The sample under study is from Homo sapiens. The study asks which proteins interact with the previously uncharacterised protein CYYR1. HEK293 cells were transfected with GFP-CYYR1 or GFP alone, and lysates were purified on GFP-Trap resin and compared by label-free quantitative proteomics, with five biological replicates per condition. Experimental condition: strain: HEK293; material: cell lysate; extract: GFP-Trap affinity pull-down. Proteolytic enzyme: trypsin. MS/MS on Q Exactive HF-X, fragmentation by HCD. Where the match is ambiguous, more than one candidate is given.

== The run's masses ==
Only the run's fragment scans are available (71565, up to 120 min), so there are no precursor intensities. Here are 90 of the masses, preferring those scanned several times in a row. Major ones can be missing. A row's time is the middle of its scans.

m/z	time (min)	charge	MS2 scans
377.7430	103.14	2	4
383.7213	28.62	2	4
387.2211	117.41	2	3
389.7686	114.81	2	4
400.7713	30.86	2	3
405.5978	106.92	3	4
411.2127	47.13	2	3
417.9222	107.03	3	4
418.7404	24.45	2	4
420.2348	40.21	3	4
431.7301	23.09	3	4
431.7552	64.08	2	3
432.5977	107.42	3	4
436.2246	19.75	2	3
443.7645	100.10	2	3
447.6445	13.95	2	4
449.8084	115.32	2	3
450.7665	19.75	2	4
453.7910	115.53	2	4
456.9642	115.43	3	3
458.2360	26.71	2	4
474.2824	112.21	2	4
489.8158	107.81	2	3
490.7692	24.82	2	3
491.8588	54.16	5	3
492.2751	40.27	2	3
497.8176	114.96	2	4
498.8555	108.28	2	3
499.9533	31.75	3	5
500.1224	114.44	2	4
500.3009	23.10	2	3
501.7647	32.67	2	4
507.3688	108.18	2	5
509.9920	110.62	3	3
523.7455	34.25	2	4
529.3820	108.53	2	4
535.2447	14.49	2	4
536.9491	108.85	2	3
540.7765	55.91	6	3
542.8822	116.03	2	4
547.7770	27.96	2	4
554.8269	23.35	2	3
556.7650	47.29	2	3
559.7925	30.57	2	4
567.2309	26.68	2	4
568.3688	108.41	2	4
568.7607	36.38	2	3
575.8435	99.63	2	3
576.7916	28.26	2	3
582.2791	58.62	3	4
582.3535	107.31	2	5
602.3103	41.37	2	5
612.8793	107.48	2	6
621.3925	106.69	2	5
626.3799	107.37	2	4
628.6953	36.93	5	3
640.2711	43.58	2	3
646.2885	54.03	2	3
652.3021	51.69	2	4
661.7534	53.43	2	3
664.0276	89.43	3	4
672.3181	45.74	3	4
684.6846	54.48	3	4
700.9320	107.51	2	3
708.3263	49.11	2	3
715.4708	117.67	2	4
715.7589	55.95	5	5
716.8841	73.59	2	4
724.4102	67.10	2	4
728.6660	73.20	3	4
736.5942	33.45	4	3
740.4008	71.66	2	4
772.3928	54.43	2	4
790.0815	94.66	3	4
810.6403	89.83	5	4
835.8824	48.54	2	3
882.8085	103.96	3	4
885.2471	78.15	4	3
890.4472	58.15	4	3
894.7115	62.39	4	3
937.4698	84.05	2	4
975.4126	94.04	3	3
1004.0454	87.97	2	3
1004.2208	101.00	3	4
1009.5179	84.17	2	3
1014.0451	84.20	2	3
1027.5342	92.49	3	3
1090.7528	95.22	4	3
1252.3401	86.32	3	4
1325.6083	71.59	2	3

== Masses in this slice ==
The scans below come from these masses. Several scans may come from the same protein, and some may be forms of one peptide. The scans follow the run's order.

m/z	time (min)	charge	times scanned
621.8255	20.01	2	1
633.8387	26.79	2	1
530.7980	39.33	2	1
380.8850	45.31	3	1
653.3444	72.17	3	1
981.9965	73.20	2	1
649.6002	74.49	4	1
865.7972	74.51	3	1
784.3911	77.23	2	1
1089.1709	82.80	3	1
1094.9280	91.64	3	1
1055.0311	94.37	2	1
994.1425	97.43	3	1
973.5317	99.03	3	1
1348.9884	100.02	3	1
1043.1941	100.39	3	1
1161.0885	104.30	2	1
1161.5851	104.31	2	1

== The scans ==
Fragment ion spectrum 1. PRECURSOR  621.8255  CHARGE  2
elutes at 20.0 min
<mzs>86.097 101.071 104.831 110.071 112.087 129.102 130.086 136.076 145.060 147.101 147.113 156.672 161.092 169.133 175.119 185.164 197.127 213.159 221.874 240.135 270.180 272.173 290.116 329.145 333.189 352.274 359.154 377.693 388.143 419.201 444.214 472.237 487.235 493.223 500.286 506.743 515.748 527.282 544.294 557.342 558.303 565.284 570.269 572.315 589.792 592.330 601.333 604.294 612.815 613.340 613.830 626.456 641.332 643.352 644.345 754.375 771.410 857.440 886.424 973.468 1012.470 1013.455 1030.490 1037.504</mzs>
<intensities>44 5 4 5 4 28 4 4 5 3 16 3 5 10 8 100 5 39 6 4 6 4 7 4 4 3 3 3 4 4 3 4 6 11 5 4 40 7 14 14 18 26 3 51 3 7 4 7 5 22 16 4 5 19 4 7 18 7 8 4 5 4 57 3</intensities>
Ions assigned: y1 +K = 147.11, y5 = 572.32, y6 +A = 643.35, y7 +Q = 771.41, y9 +SD = 973.47, y9++ = 487.24, y10 +G = 1030.49, y10++ = 515.75, y11++ +V = 565.28, b2 +LV = 213.16, b3 +G = 270.18, b5 +SD = 472.24, y1-H2O = 129.10, y1-NH3 = 130.09, y7-NH3++ = 377.69, y10-H2O = 1012.47, y10-NH3 = 1013.46, y10-H2O++ = 506.74, a2 = 185.16, parent-H2O++ = 612.82, int. GS = 145.06, int. VGSD = 359.15, int. GSDQ = 388.14, L/I immonium = 86.10, Q immonium = 101.07, R-NH3 immonium = 112.09
Peptide call: LVGSDQAPGRDK
Est. probability: 99%
From: Rab-like protein 6 (RABL6, Q3YEC7)

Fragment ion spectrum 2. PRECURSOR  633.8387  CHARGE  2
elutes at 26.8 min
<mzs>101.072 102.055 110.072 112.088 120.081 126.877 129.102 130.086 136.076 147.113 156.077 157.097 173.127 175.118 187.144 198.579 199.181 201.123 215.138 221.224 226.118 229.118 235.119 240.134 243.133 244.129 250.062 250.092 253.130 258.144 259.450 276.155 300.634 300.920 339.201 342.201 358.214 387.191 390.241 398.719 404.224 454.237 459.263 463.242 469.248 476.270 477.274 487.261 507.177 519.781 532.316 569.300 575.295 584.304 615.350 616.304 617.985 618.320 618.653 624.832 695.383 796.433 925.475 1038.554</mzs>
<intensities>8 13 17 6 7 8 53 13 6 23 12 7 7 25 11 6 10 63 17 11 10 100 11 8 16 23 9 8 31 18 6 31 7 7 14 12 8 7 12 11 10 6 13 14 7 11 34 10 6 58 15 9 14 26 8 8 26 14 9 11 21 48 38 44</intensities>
Ions assigned: y1 +R = 175.12, y3 +QT = 404.22, y4 +K = 532.32, y5 +Y = 695.38, y6 +T = 796.43, y6++ = 398.72, y7 +E = 925.48, y7++ = 463.24, y8 +L = 1038.55, y8++ = 519.78, y9++ +E = 584.30, b2 +VE = 229.12, b3 +L = 342.20, y7-H2O++ = 454.24, y9-H2O++ = 575.30, a2 = 201.12, parent-H2O++ = 624.83, int. EL-CO = 215.14, int. EL = 243.13, Q immonium = 101.07, E immonium = 102.06, R-NH3 immonium = 112.09, Y immonium = 136.08
Peptide call: VELETYKQTR
Est. probability: 99%
From: RUN and FYVE domain-containing protein 1 (RUFY1, Q96T51)

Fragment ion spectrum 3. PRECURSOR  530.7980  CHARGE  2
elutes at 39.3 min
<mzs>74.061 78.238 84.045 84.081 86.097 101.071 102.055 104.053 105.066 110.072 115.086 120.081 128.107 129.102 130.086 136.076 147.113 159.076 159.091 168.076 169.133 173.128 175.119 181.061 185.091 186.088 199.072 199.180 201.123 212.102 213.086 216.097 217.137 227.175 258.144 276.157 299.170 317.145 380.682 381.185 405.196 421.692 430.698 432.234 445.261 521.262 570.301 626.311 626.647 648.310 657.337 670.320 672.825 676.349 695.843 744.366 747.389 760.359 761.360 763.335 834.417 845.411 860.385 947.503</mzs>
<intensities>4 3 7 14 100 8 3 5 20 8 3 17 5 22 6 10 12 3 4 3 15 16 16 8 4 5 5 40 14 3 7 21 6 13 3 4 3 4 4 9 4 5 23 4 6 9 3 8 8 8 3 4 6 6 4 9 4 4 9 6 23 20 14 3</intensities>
Ions assigned: y1 +K = 147.11, y2 +E = 276.16, y3 +E = 405.20, y6 +GTI = 676.35, y7 +A = 747.39, y8 +S = 834.42, y9 +L = 947.50, b2 +LL = 227.18, y1-H2O = 129.10, y1-NH3 = 130.09, y2-H2O = 258.14, a2 = 199.18, int. SAG = 216.10, int. SAGT = 317.15, T immonium = 74.06, E-H2O immonium = 84.05, K-NH3 immonium = 84.08, L/I immonium = 86.10, E immonium = 102.06
Peptide call: LLSAGTIEEK
Est. probability: 99%
From: DNA repair and recombination protein RAD54-like (RAD54L, Q92698)
Probably co-isolated: VTPDTDWAR [z=2] - y1 = 175.12, b2 = 201.12, y3 = 432.23, y5 = 648.31, y6 = 763.34, y7 = 860.39

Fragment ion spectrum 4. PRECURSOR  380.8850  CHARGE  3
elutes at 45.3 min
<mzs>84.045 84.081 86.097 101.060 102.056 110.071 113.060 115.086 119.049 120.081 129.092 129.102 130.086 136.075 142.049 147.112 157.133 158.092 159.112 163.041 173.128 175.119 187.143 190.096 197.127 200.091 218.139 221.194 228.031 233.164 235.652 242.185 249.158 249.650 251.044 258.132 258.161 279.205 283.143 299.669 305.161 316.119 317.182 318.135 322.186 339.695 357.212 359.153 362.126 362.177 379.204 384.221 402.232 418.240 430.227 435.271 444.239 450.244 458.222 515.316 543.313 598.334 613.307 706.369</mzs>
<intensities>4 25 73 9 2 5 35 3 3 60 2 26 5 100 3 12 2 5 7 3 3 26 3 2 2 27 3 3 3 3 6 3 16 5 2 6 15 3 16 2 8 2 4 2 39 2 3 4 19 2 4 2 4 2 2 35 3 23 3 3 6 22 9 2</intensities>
Ions assigned: y1 +R = 175.12, y2 +F = 322.19, y3 +I = 435.27, y3++ = 218.14, y4 +Y = 598.33, y4++ = 299.67, b2 +LK = 242.19, b3 +D = 357.21, b4 +S = 444.24, b5 +V = 543.31, b6 +Y = 706.37, y1-NH3 = 158.09, y2-NH3 = 305.16, y3-NH3 = 418.24, a5 = 515.32, int. KDSV = 430.23, K-NH3 immonium = 84.08, L/I immonium = 86.10, F immonium = 120.08, Y immonium = 136.08
Peptide call: LKDSVYIFR
Est. probability: 98%
From: General transcription factor 3C polypeptide 5 (GTF3C5, Q9Y5Q8)

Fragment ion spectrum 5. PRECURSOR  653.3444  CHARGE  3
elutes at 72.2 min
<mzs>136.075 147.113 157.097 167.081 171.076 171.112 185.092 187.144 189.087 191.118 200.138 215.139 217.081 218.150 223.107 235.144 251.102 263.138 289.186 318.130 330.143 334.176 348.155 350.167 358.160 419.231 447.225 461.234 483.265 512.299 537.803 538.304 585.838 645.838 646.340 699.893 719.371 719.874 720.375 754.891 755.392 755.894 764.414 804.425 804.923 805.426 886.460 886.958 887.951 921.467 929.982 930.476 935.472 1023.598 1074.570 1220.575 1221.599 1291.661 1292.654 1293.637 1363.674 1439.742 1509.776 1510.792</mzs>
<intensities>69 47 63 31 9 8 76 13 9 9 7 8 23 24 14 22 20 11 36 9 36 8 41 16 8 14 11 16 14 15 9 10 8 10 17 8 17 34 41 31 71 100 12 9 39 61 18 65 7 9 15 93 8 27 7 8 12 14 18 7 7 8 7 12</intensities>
Ions assigned: y4 = 483.27, y9 = 1023.60, y9++ = 512.30, y10++ +F = 585.84, y12++ +DL = 699.89, y13++ +E = 764.41, b2 +TD = 217.08, b3 +T = 318.13, y13-NH3 = 1510.79, y13-NH3++ = 755.89, a2 = 189.09, int. LED = 358.16, int. FPTT = 447.23
Peptide call: TDTLEDLFPTTKIPNPR
Est. probability: 90%
From: X-ray repair cross-complementing protein 5 (XRCC5, P13010)

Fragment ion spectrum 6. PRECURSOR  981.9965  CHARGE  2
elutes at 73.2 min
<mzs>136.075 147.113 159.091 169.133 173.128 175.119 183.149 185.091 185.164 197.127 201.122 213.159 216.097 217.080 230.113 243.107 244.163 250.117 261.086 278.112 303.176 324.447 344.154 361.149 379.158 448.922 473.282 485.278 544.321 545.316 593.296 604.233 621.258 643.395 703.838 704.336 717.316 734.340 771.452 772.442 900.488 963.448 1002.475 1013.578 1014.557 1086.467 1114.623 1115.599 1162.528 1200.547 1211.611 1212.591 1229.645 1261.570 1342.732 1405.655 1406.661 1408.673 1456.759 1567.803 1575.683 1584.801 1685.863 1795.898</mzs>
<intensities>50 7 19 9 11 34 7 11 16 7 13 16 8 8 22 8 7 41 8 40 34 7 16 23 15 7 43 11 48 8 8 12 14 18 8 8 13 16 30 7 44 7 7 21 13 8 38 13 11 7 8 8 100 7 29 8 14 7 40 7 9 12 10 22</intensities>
Ions assigned: y1 +R = 175.12, y2 +Q = 303.18, y4 +GI = 473.28, y5 +A = 544.32, y6 +V = 643.40, y7 +Q = 771.45, y8 +E = 900.49, y9 +L = 1013.58, y10 +T = 1114.62, y11 +D = 1229.65, y12 +I = 1342.73, y13 +N = 1456.76, y15 +TQ = 1685.86, b2 +NY = 278.11, b3 +T = 379.16, b5 +QN = 621.26, b6 +I = 734.34, y14-NH3 = 1567.80, b2-NH3 = 261.09, b3-H2O = 361.15, b5-NH3 = 604.23, b6-NH3 = 717.32, a2 = 250.12, int. DT = 217.08, int. TQ = 230.11, int. QN = 243.11, int. TQN = 344.15, Y immonium = 136.08
Peptide call: NYTQNIDTLEQVAGIQR
Est. probability: 99%
From: NAD-dependent protein deacetylase sirtuin-1 (SIRT1, Q96EB6)

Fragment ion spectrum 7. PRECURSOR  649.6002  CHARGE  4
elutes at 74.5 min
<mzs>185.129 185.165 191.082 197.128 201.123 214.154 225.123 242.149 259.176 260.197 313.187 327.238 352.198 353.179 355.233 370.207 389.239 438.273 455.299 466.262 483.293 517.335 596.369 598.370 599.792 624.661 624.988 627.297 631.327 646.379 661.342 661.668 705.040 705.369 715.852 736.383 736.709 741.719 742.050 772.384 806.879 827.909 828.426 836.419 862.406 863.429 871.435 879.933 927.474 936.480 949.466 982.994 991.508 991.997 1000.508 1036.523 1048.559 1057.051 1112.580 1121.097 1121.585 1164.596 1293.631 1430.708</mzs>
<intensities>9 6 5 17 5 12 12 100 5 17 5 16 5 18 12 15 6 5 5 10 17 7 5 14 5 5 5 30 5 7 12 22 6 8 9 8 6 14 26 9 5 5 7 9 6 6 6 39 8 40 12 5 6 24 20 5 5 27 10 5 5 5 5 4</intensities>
Ions assigned: y2 +LK = 260.20, y3 +E = 389.24, y4 +K = 517.34, y5 +E = 646.38, y9 = 1036.52, y10 +Q = 1164.60, y11 +E = 1293.63, y12 +H = 1430.71, y12++ = 715.85, y13++ +L = 772.38, y14++ +Q = 836.42, y15++ +S = 879.93, y16++ +L = 936.48, y16+++ = 624.66, y17++ +Q = 1000.51, y18++ +L = 1057.05, y18+++ = 705.04, y19++ +Q = 1121.10, b3 +IGA = 242.15, b4 +L = 355.23, b5 +Q = 483.29, b6 +L = 596.37, b20+++ = 736.38, y14-NH3++ = 827.91, y15-NH3++ = 871.44, y16-H2O++ = 927.47, y17-H2O++ = 991.51, y17-NH3++ = 992.00, y18-NH3++ = 1048.56, y19-NH3++ = 1112.58, b5-NH3 = 466.26, a3 = 214.15, a4 = 327.24, a5 = 455.30, int. AL = 185.13, int. LS = 201.12, int. ALQ = 313.19, int. QLQ = 370.21, y18+++ M+1 = 705.37
Peptide call: IGALQLQLSQLHEQCSSLEKELK
Est. probability: 99%
From: RUN and FYVE domain-containing protein 1 (RUFY1, Q96T51)

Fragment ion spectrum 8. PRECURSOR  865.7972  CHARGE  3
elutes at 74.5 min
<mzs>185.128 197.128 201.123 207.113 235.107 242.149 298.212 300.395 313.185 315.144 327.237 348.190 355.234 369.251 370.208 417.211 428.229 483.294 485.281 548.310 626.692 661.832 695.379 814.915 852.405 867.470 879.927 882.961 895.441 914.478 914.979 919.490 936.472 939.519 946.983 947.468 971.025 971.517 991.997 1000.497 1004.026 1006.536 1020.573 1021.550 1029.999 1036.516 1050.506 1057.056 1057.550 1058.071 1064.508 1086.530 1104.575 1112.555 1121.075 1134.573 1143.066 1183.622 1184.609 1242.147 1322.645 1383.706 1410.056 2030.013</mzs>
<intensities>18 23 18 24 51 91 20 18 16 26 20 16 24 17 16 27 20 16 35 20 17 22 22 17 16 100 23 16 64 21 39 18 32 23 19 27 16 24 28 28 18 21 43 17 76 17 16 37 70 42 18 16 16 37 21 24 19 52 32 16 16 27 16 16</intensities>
Same neutral mass as scan 7, in a different charge state and at about the same time. The peaks in common include that scan's b4, b5, y9, y15++, y16++, y17++, y18++ and y19++.
Ions assigned: y9 = 1036.52, y15++ = 879.93, y16++ +L = 936.47, y17++ +Q = 1000.50, y18++ +L = 1057.06, y19++ +Q = 1121.08, b3 +IGA = 242.15, b4 +L = 355.23, b5 +Q = 483.29, y17-NH3++ = 992.00, y19-NH3++ = 1112.56, a4 = 327.24, int. ALQ = 313.19, int. QLQ = 370.21, y18++ M+1 = 1057.55
Peptide call: IGALQLQLSQLHEQCSSLEKELK
Est. probability: 90%
From: RUN and FYVE domain-containing protein 1 (RUFY1, Q96T51)

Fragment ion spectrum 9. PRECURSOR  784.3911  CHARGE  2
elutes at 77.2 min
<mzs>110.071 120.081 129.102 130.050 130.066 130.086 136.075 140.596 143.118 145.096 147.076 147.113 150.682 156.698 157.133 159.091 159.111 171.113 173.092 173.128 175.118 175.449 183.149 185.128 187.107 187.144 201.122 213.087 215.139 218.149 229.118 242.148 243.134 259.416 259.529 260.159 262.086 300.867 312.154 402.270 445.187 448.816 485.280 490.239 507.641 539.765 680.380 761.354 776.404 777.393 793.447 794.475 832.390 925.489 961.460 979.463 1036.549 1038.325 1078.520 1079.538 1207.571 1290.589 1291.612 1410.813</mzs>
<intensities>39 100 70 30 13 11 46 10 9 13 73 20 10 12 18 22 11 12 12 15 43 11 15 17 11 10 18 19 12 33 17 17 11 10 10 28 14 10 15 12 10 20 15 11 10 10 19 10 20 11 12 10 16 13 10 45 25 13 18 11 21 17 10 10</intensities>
Ions assigned: y1 +Q = 147.08, y2 +L = 260.16, b6 = 761.35, b7 +A = 832.39, b8 +F = 979.46, b8++ = 490.24, b9 +V = 1078.52, b9++ = 539.77, b10 +E = 1207.57, y1-NH3 = 130.05, y2-H2O = 242.15, y2-NH3 = 243.13, b8-H2O = 961.46, F immonium = 120.08
Peptide call: NVREFDAFVETLQ
Est. probability: 99%
From: Autophagy-related protein 13 (ATG13, O75143)

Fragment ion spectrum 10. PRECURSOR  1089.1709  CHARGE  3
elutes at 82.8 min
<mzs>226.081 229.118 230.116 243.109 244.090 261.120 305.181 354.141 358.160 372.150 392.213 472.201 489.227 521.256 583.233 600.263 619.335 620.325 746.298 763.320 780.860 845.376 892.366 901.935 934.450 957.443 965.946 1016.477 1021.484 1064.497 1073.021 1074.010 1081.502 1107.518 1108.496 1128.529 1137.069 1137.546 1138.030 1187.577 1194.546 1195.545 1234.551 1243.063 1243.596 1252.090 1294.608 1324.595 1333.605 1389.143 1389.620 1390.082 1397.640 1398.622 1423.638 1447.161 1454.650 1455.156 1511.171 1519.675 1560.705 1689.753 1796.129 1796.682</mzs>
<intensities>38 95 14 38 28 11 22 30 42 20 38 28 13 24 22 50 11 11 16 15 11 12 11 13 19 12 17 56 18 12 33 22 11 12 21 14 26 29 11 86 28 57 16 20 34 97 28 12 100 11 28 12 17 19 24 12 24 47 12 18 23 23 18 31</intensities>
Ions assigned: y3 +SAK = 305.18, y4 +S = 392.21, y5 +Q[+0.9840] = 521.26, y6 +V = 620.33, y9 +GQE = 934.45, y10 +S = 1021.48, y11 +S = 1108.50, y12 +S = 1195.55, y13 +V = 1294.61, y14 +E = 1423.64, y15 +H = 1560.71, y15++ = 780.86, y16 +E = 1689.75, y16++ = 845.38, y17++ +I = 901.94, y18++ +Q = 965.95, y19++ +T = 1016.48, y20++ +I = 1073.02, y21++ +Q = 1137.07, y22++ +T = 1187.58, y23++ +E = 1252.09, y24++ +Y = 1333.61, y25++ +Q = 1397.64, y26++ +N = 1454.65, b2 +DI = 229.12, b3 +E = 358.16, b4 +N = 472.20, b5 +Q = 600.26, b6 +Y = 763.32, b7 +E = 892.37, b10 +TQI = 1234.55, y18-NH3++ = 957.44, y20-NH3++ = 1064.50, y21-NH3++ = 1128.53, y23-H2O++ = 1243.06, y23-NH3++ = 1243.60, y24-H2O++ = 1324.60, y25-NH3++ = 1389.14, b5-NH3 = 583.23, b6-NH3 = 746.30, int. EN-H2O = 226.08, int. NQ = 243.11, int. EN = 244.09, int. ENQ-H2O = 354.14, int. ENQ = 372.15, y26++ M+1 = 1455.16
Peptide call: DIENQYETQITQIEHEVSSSGQEVQ[+0.9840]SSAK
Est. probability: 98%
From: Keratin, type I cytoskeletal 9 (KRT9, P35527) (or a close relative), a common contaminant

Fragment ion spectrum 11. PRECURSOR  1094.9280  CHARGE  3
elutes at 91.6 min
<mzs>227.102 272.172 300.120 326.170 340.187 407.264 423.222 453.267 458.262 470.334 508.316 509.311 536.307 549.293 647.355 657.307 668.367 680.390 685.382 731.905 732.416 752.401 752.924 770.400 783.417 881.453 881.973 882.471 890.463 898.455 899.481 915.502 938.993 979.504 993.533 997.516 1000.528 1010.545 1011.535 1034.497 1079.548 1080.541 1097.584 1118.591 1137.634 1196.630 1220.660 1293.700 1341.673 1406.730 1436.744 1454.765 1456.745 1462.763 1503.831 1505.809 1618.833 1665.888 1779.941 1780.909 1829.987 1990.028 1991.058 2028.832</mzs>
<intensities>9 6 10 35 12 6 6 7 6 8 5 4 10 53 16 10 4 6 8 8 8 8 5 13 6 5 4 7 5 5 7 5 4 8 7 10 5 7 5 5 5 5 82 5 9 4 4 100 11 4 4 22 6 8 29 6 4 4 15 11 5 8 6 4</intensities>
Ions assigned: y4 = 470.33, y8 = 899.48, y9 +T = 1000.53, y10 +P = 1097.58, y10++ = 549.29, y11 +V = 1196.63, y12 +P = 1293.70, y12++ = 647.36, y14 +PL = 1503.83, b6 = 657.31, b7 +I = 770.40, b8 +Q = 898.46, b9 +V = 997.52, b12 +KSE = 1341.67, b13 +L = 1454.77, b16 +PLD = 1779.94, b16++ = 890.46, b17++ +P = 938.99, y8-NH3 = 882.47, y10-NH3 = 1080.54, b3-H2O = 300.12, b9-H2O = 979.50, b13-H2O = 1436.74, b16-H2O++ = 881.45, b16-NH3++ = 881.97, int. EP = 227.10, int. PLD = 326.17, int. PEL = 340.19, int. PLPV = 407.26, int. PLDP = 423.22, int. PELI = 453.27, int. KSEL = 458.26, int. PLDPL = 536.31
Peptide call: STEPELIQVKSELPLDPLPVPTEEGNPLLK
Est. probability: 90%
From: Neutral amino acid transporter B(0) (SLC1A5, Q15758)

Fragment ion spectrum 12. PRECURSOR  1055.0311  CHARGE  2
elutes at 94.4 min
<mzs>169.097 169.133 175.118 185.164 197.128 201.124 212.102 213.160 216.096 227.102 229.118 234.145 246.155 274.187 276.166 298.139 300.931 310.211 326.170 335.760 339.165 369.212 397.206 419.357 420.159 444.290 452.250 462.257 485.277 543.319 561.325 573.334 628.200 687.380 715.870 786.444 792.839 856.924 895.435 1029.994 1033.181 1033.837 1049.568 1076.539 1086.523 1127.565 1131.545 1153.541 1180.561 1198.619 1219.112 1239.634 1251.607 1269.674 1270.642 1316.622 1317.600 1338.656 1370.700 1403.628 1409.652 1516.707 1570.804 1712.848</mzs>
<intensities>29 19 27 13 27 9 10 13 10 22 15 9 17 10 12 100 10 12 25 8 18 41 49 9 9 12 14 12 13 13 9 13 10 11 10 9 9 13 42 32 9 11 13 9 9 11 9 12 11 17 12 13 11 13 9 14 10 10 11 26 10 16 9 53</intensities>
Ions assigned: y2 +SK = 234.15, y4 +LD = 462.26, y5 +V = 561.33, y12 = 1316.62, y13 +S = 1403.63, y14 +I = 1516.71, y16 +PV = 1712.85, y16++ = 856.92, b2 +AP = 169.10, b3 +E = 298.14, b4 +V = 397.21, y5-H2O = 543.32, a4 = 369.21, int. SGA = 216.10, int. PVI = 310.21, int. PEV = 326.17
Peptide call: APEVPVISGAFCYDVVLDSK
Est. probability: 90%
From: Large ribosomal subunit protein mL39 (MRPL39, Q9NYK5)

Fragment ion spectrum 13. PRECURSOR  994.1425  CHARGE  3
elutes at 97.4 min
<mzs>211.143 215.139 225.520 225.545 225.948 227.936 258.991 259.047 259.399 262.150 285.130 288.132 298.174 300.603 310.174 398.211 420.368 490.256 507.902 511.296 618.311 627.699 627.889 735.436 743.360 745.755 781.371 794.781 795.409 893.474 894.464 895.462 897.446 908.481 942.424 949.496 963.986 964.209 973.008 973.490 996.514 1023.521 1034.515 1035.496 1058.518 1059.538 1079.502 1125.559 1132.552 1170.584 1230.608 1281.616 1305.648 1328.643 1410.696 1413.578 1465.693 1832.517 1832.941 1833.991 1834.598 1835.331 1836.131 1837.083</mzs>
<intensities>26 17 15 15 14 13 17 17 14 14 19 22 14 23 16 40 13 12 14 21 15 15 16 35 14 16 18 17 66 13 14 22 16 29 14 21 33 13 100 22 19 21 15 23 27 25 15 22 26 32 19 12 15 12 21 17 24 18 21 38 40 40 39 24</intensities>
Ions assigned: y6 = 795.41, y7 +L = 908.48, y8 +D = 1023.52, y9 +F = 1170.58, y11 +GT = 1328.64, b2 +FH = 285.13, b3 +L = 398.21, b4 +L = 511.30, b8 = 897.45, b9 +V = 996.51, b10 +E = 1125.56
Peptide call: FHLLPGTMVEGPEEDGTFDLPFQFTR
Est. probability: 90%
From: Cdc42 effector protein 2 (CDC42EP2, O14613)

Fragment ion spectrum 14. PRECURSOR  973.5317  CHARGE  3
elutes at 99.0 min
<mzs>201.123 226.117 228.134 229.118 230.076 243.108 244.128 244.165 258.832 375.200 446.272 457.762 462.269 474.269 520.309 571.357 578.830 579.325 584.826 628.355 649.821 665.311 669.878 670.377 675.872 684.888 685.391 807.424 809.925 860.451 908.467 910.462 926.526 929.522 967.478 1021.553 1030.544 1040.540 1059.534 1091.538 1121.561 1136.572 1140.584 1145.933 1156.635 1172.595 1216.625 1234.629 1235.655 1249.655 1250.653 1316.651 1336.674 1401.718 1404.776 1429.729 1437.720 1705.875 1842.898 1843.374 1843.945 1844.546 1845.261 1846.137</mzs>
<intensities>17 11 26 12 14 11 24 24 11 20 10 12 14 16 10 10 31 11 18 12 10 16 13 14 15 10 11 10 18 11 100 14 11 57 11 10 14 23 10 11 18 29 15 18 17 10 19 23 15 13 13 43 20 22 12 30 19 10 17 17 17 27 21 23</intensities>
Ions assigned: y2 +PK = 244.17, y4 +FA = 462.27, y8 = 908.47, y9 +I = 1021.55, y10 +D = 1136.57, y11 +L = 1249.66, y12 +S = 1336.67, y13 +T = 1437.72, b3 +VGA = 228.13, b4 +F = 375.20, b5 +V = 474.27, b11++ = 584.83, b13++ +VT = 684.89, b13-H2O++ = 675.87, a5 = 446.27, int. PFAMFA = 665.31, b13++ M+1 = 685.39, y11 M+1 = 1250.65
Peptide call: VGAFVNKPINQVTLTSLDIPFAMFAPK
Est. probability: 99%
From: Autophagy-related protein 13 (ATG13, O75143)

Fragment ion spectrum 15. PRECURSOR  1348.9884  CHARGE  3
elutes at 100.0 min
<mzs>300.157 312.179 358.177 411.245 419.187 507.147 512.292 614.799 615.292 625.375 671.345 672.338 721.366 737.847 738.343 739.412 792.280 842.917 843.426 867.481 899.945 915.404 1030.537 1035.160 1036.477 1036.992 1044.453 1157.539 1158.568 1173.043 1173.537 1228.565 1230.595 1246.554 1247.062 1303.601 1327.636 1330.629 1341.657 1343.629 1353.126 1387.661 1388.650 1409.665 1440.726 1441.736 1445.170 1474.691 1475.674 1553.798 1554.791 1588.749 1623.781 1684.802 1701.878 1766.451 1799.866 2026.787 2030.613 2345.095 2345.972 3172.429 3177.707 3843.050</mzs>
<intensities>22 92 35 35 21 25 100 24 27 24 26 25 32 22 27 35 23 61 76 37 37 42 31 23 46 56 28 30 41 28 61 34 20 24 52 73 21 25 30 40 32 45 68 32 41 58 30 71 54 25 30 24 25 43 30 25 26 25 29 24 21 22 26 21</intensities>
Ions assigned: y2 +HR = 312.18, y3 +V = 411.25, y4 +T = 512.29, y5 +I = 625.38, y6 +N = 739.41, y7 +Q = 867.48, y8 +Y = 1030.54, y11 +GDQ = 1330.63, y12 +G = 1387.66, y13 +S = 1474.69, y13++ = 737.85, y15 +PL = 1684.80, y15++ = 842.92, y16++ +N = 899.95, y19++ +GTD = 1036.48, y22 +GTD = 2345.10, y22++ = 1173.04, y23++ +F = 1246.55, b3 +[-17.0265]-QVF = 358.18, b8 = 915.40, b9 +E = 1044.45, b10 +I = 1157.54, b11 +A = 1228.57, b11++ = 614.80, b12 +L = 1341.66, b12++ = 671.35, b13 +V = 1440.73, b14 +L = 1553.80, y25-H2O++ = 1343.63, y33-H2O++ = 1799.87, y13++ M+1 = 738.34, y22++ M+1 = 1173.54, y23++ M+1 = 1247.06, b13 M+1 = 1441.74, b14 M+1 = 1554.79
Peptide call: [-17.0265]-QVFAENKDEIALVLFGTDGTDNPLSGGDQYQNITVHR
Est. probability: 99%
From: X-ray repair cross-complementing protein 5 (XRCC5, P13010)

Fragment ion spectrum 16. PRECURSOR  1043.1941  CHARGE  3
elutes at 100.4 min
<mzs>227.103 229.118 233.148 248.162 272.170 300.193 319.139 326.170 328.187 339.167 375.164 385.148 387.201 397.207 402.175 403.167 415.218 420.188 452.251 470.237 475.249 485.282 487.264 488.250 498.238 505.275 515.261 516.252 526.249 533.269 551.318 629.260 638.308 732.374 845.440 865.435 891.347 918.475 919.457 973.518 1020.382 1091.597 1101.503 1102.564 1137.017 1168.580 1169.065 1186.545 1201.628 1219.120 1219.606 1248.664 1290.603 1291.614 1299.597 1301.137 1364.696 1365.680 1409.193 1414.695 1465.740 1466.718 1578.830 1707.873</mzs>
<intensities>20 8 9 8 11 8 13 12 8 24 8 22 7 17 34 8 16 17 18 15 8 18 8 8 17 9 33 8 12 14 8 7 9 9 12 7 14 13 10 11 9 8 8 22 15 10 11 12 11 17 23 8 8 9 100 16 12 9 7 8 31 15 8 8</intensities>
Ions assigned: y2 +TK = 248.16, y5 +FQD = 638.31, y7 +NI = 865.44, y9 +LL = 1091.60, y16++ = 918.48, y21++ = 1168.58, y22++ +T = 1219.12, y25++ +DLY = 1414.70, b3 +SIV = 300.19, b4 +D = 415.22, y23-H2O++ = 1291.61, b4-H2O = 397.21
Peptide call: SIVDLYTGNAEEDADTKTLLLNIFQDTK
Est. probability: 90%
From: ERO1-like protein beta (ERO1B, Q86YB8)

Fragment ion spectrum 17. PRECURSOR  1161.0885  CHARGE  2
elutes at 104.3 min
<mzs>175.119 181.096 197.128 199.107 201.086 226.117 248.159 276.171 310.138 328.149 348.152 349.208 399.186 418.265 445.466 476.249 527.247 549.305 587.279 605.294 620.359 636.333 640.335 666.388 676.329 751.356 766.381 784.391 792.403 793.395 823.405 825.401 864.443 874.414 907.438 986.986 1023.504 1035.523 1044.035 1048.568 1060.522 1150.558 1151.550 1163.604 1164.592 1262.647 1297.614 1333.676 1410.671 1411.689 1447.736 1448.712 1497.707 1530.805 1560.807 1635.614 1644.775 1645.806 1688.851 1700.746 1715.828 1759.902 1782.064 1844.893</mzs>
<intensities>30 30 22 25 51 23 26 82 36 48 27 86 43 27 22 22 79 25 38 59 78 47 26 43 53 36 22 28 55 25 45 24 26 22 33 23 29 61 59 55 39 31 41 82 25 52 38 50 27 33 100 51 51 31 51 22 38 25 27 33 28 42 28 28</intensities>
Ions assigned: y4 = 418.27, y5 +M = 549.31, y6 +S = 636.33, y7 +D = 751.36, y8 +I = 864.44, y10 +AL = 1048.57, y11 +D = 1163.60, y12 +V = 1262.65, y13 +A = 1333.68, y14 +N = 1447.74, y15 +L = 1560.81, y16 +Q = 1688.85, y17 +A = 1759.90, y20++ +PTE = 1044.04, b8 = 874.41, y19-NH3++ = 986.99, y20-NH3++ = 1035.52, int. PTE-H2O = 310.14, int. PTE = 328.15, int. APTE = 399.19
Peptide call: YAPTEAQLNAVDALIDSMSLAK
Est. probability: 99%
From: X-ray repair cross-complementing protein 5 (XRCC5, P13010)

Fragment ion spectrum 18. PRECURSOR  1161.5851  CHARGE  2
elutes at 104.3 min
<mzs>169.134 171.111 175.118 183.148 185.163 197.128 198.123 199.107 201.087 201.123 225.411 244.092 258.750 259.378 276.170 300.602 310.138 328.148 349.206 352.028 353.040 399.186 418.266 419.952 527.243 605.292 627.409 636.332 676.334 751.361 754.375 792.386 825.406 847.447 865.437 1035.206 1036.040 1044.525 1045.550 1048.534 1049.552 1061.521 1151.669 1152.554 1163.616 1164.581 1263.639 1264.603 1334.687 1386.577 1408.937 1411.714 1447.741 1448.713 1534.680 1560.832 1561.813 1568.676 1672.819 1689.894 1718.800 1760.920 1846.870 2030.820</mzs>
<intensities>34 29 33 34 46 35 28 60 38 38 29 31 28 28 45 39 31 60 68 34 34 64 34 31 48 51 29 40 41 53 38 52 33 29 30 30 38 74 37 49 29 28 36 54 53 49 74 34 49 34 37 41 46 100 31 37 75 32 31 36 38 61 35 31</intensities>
Ions assigned: none made
Peptide call: no confident match

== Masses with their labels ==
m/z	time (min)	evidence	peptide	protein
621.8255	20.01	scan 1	LVGSDQAPGRDK	RABL6
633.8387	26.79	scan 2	VELETYKQTR	RUFY1
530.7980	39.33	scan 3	LLSAGTIEEK	RAD54L
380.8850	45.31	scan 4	LKDSVYIFR	GTF3C5
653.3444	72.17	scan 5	TDTLEDLFPTTKIPNPR	XRCC5
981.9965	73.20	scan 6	NYTQNIDTLEQVAGIQR	SIRT1
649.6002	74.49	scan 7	IGALQLQLSQLHEQCSSLEKELK	RUFY1
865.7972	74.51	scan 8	IGALQLQLSQLHEQCSSLEKELK	RUFY1
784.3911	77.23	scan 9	NVREFDAFVETLQ	ATG13
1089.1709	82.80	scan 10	DIENQYETQITQIEHEVSSSGQEVQ[+0.9840]SSAK	KRT9 (or a close relative), a contaminant
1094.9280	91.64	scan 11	STEPELIQVKSELPLDPLPVPTEEGNPLLK	SLC1A5
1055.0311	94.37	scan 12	APEVPVISGAFCYDVVLDSK	MRPL39
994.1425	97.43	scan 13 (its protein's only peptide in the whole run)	FHLLPGTMVEGPEEDGTFDLPFQFTR	CDC42EP2 (rests on one peptide)
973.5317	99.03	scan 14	VGAFVNKPINQVTLTSLDIPFAMFAPK	ATG13
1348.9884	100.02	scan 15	[-17.0265]-QVFAENKDEIALVLFGTDGTDNPLSGGDQYQNITVHR	XRCC5
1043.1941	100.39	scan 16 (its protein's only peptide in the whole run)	SIVDLYTGNAEEDADTKTLLLNIFQDTK	ERO1B (rests on one peptide)
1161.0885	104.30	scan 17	YAPTEAQLNAVDALIDSMSLAK	XRCC5
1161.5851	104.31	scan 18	unknown	-

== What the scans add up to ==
- Scans 2, 7 and 8: 2 peptides of RUN and FYVE domain-containing protein 1 (RUFY1, Q96T51). These scans cover residues 384-393 and 530-552 of its 708 residues.
- Scans 5, 15 and 17: 3 peptides of X-ray repair cross-complementing protein 5 (XRCC5, P13010). These scans cover residues 45-81, 444-465 and 470-486 of its 732 residues.
- Scans 9 and 14: 2 peptides of Autophagy-related protein 13 (ATG13, O75143). These scans cover residues 374-400 and 505-517 of its 517 residues.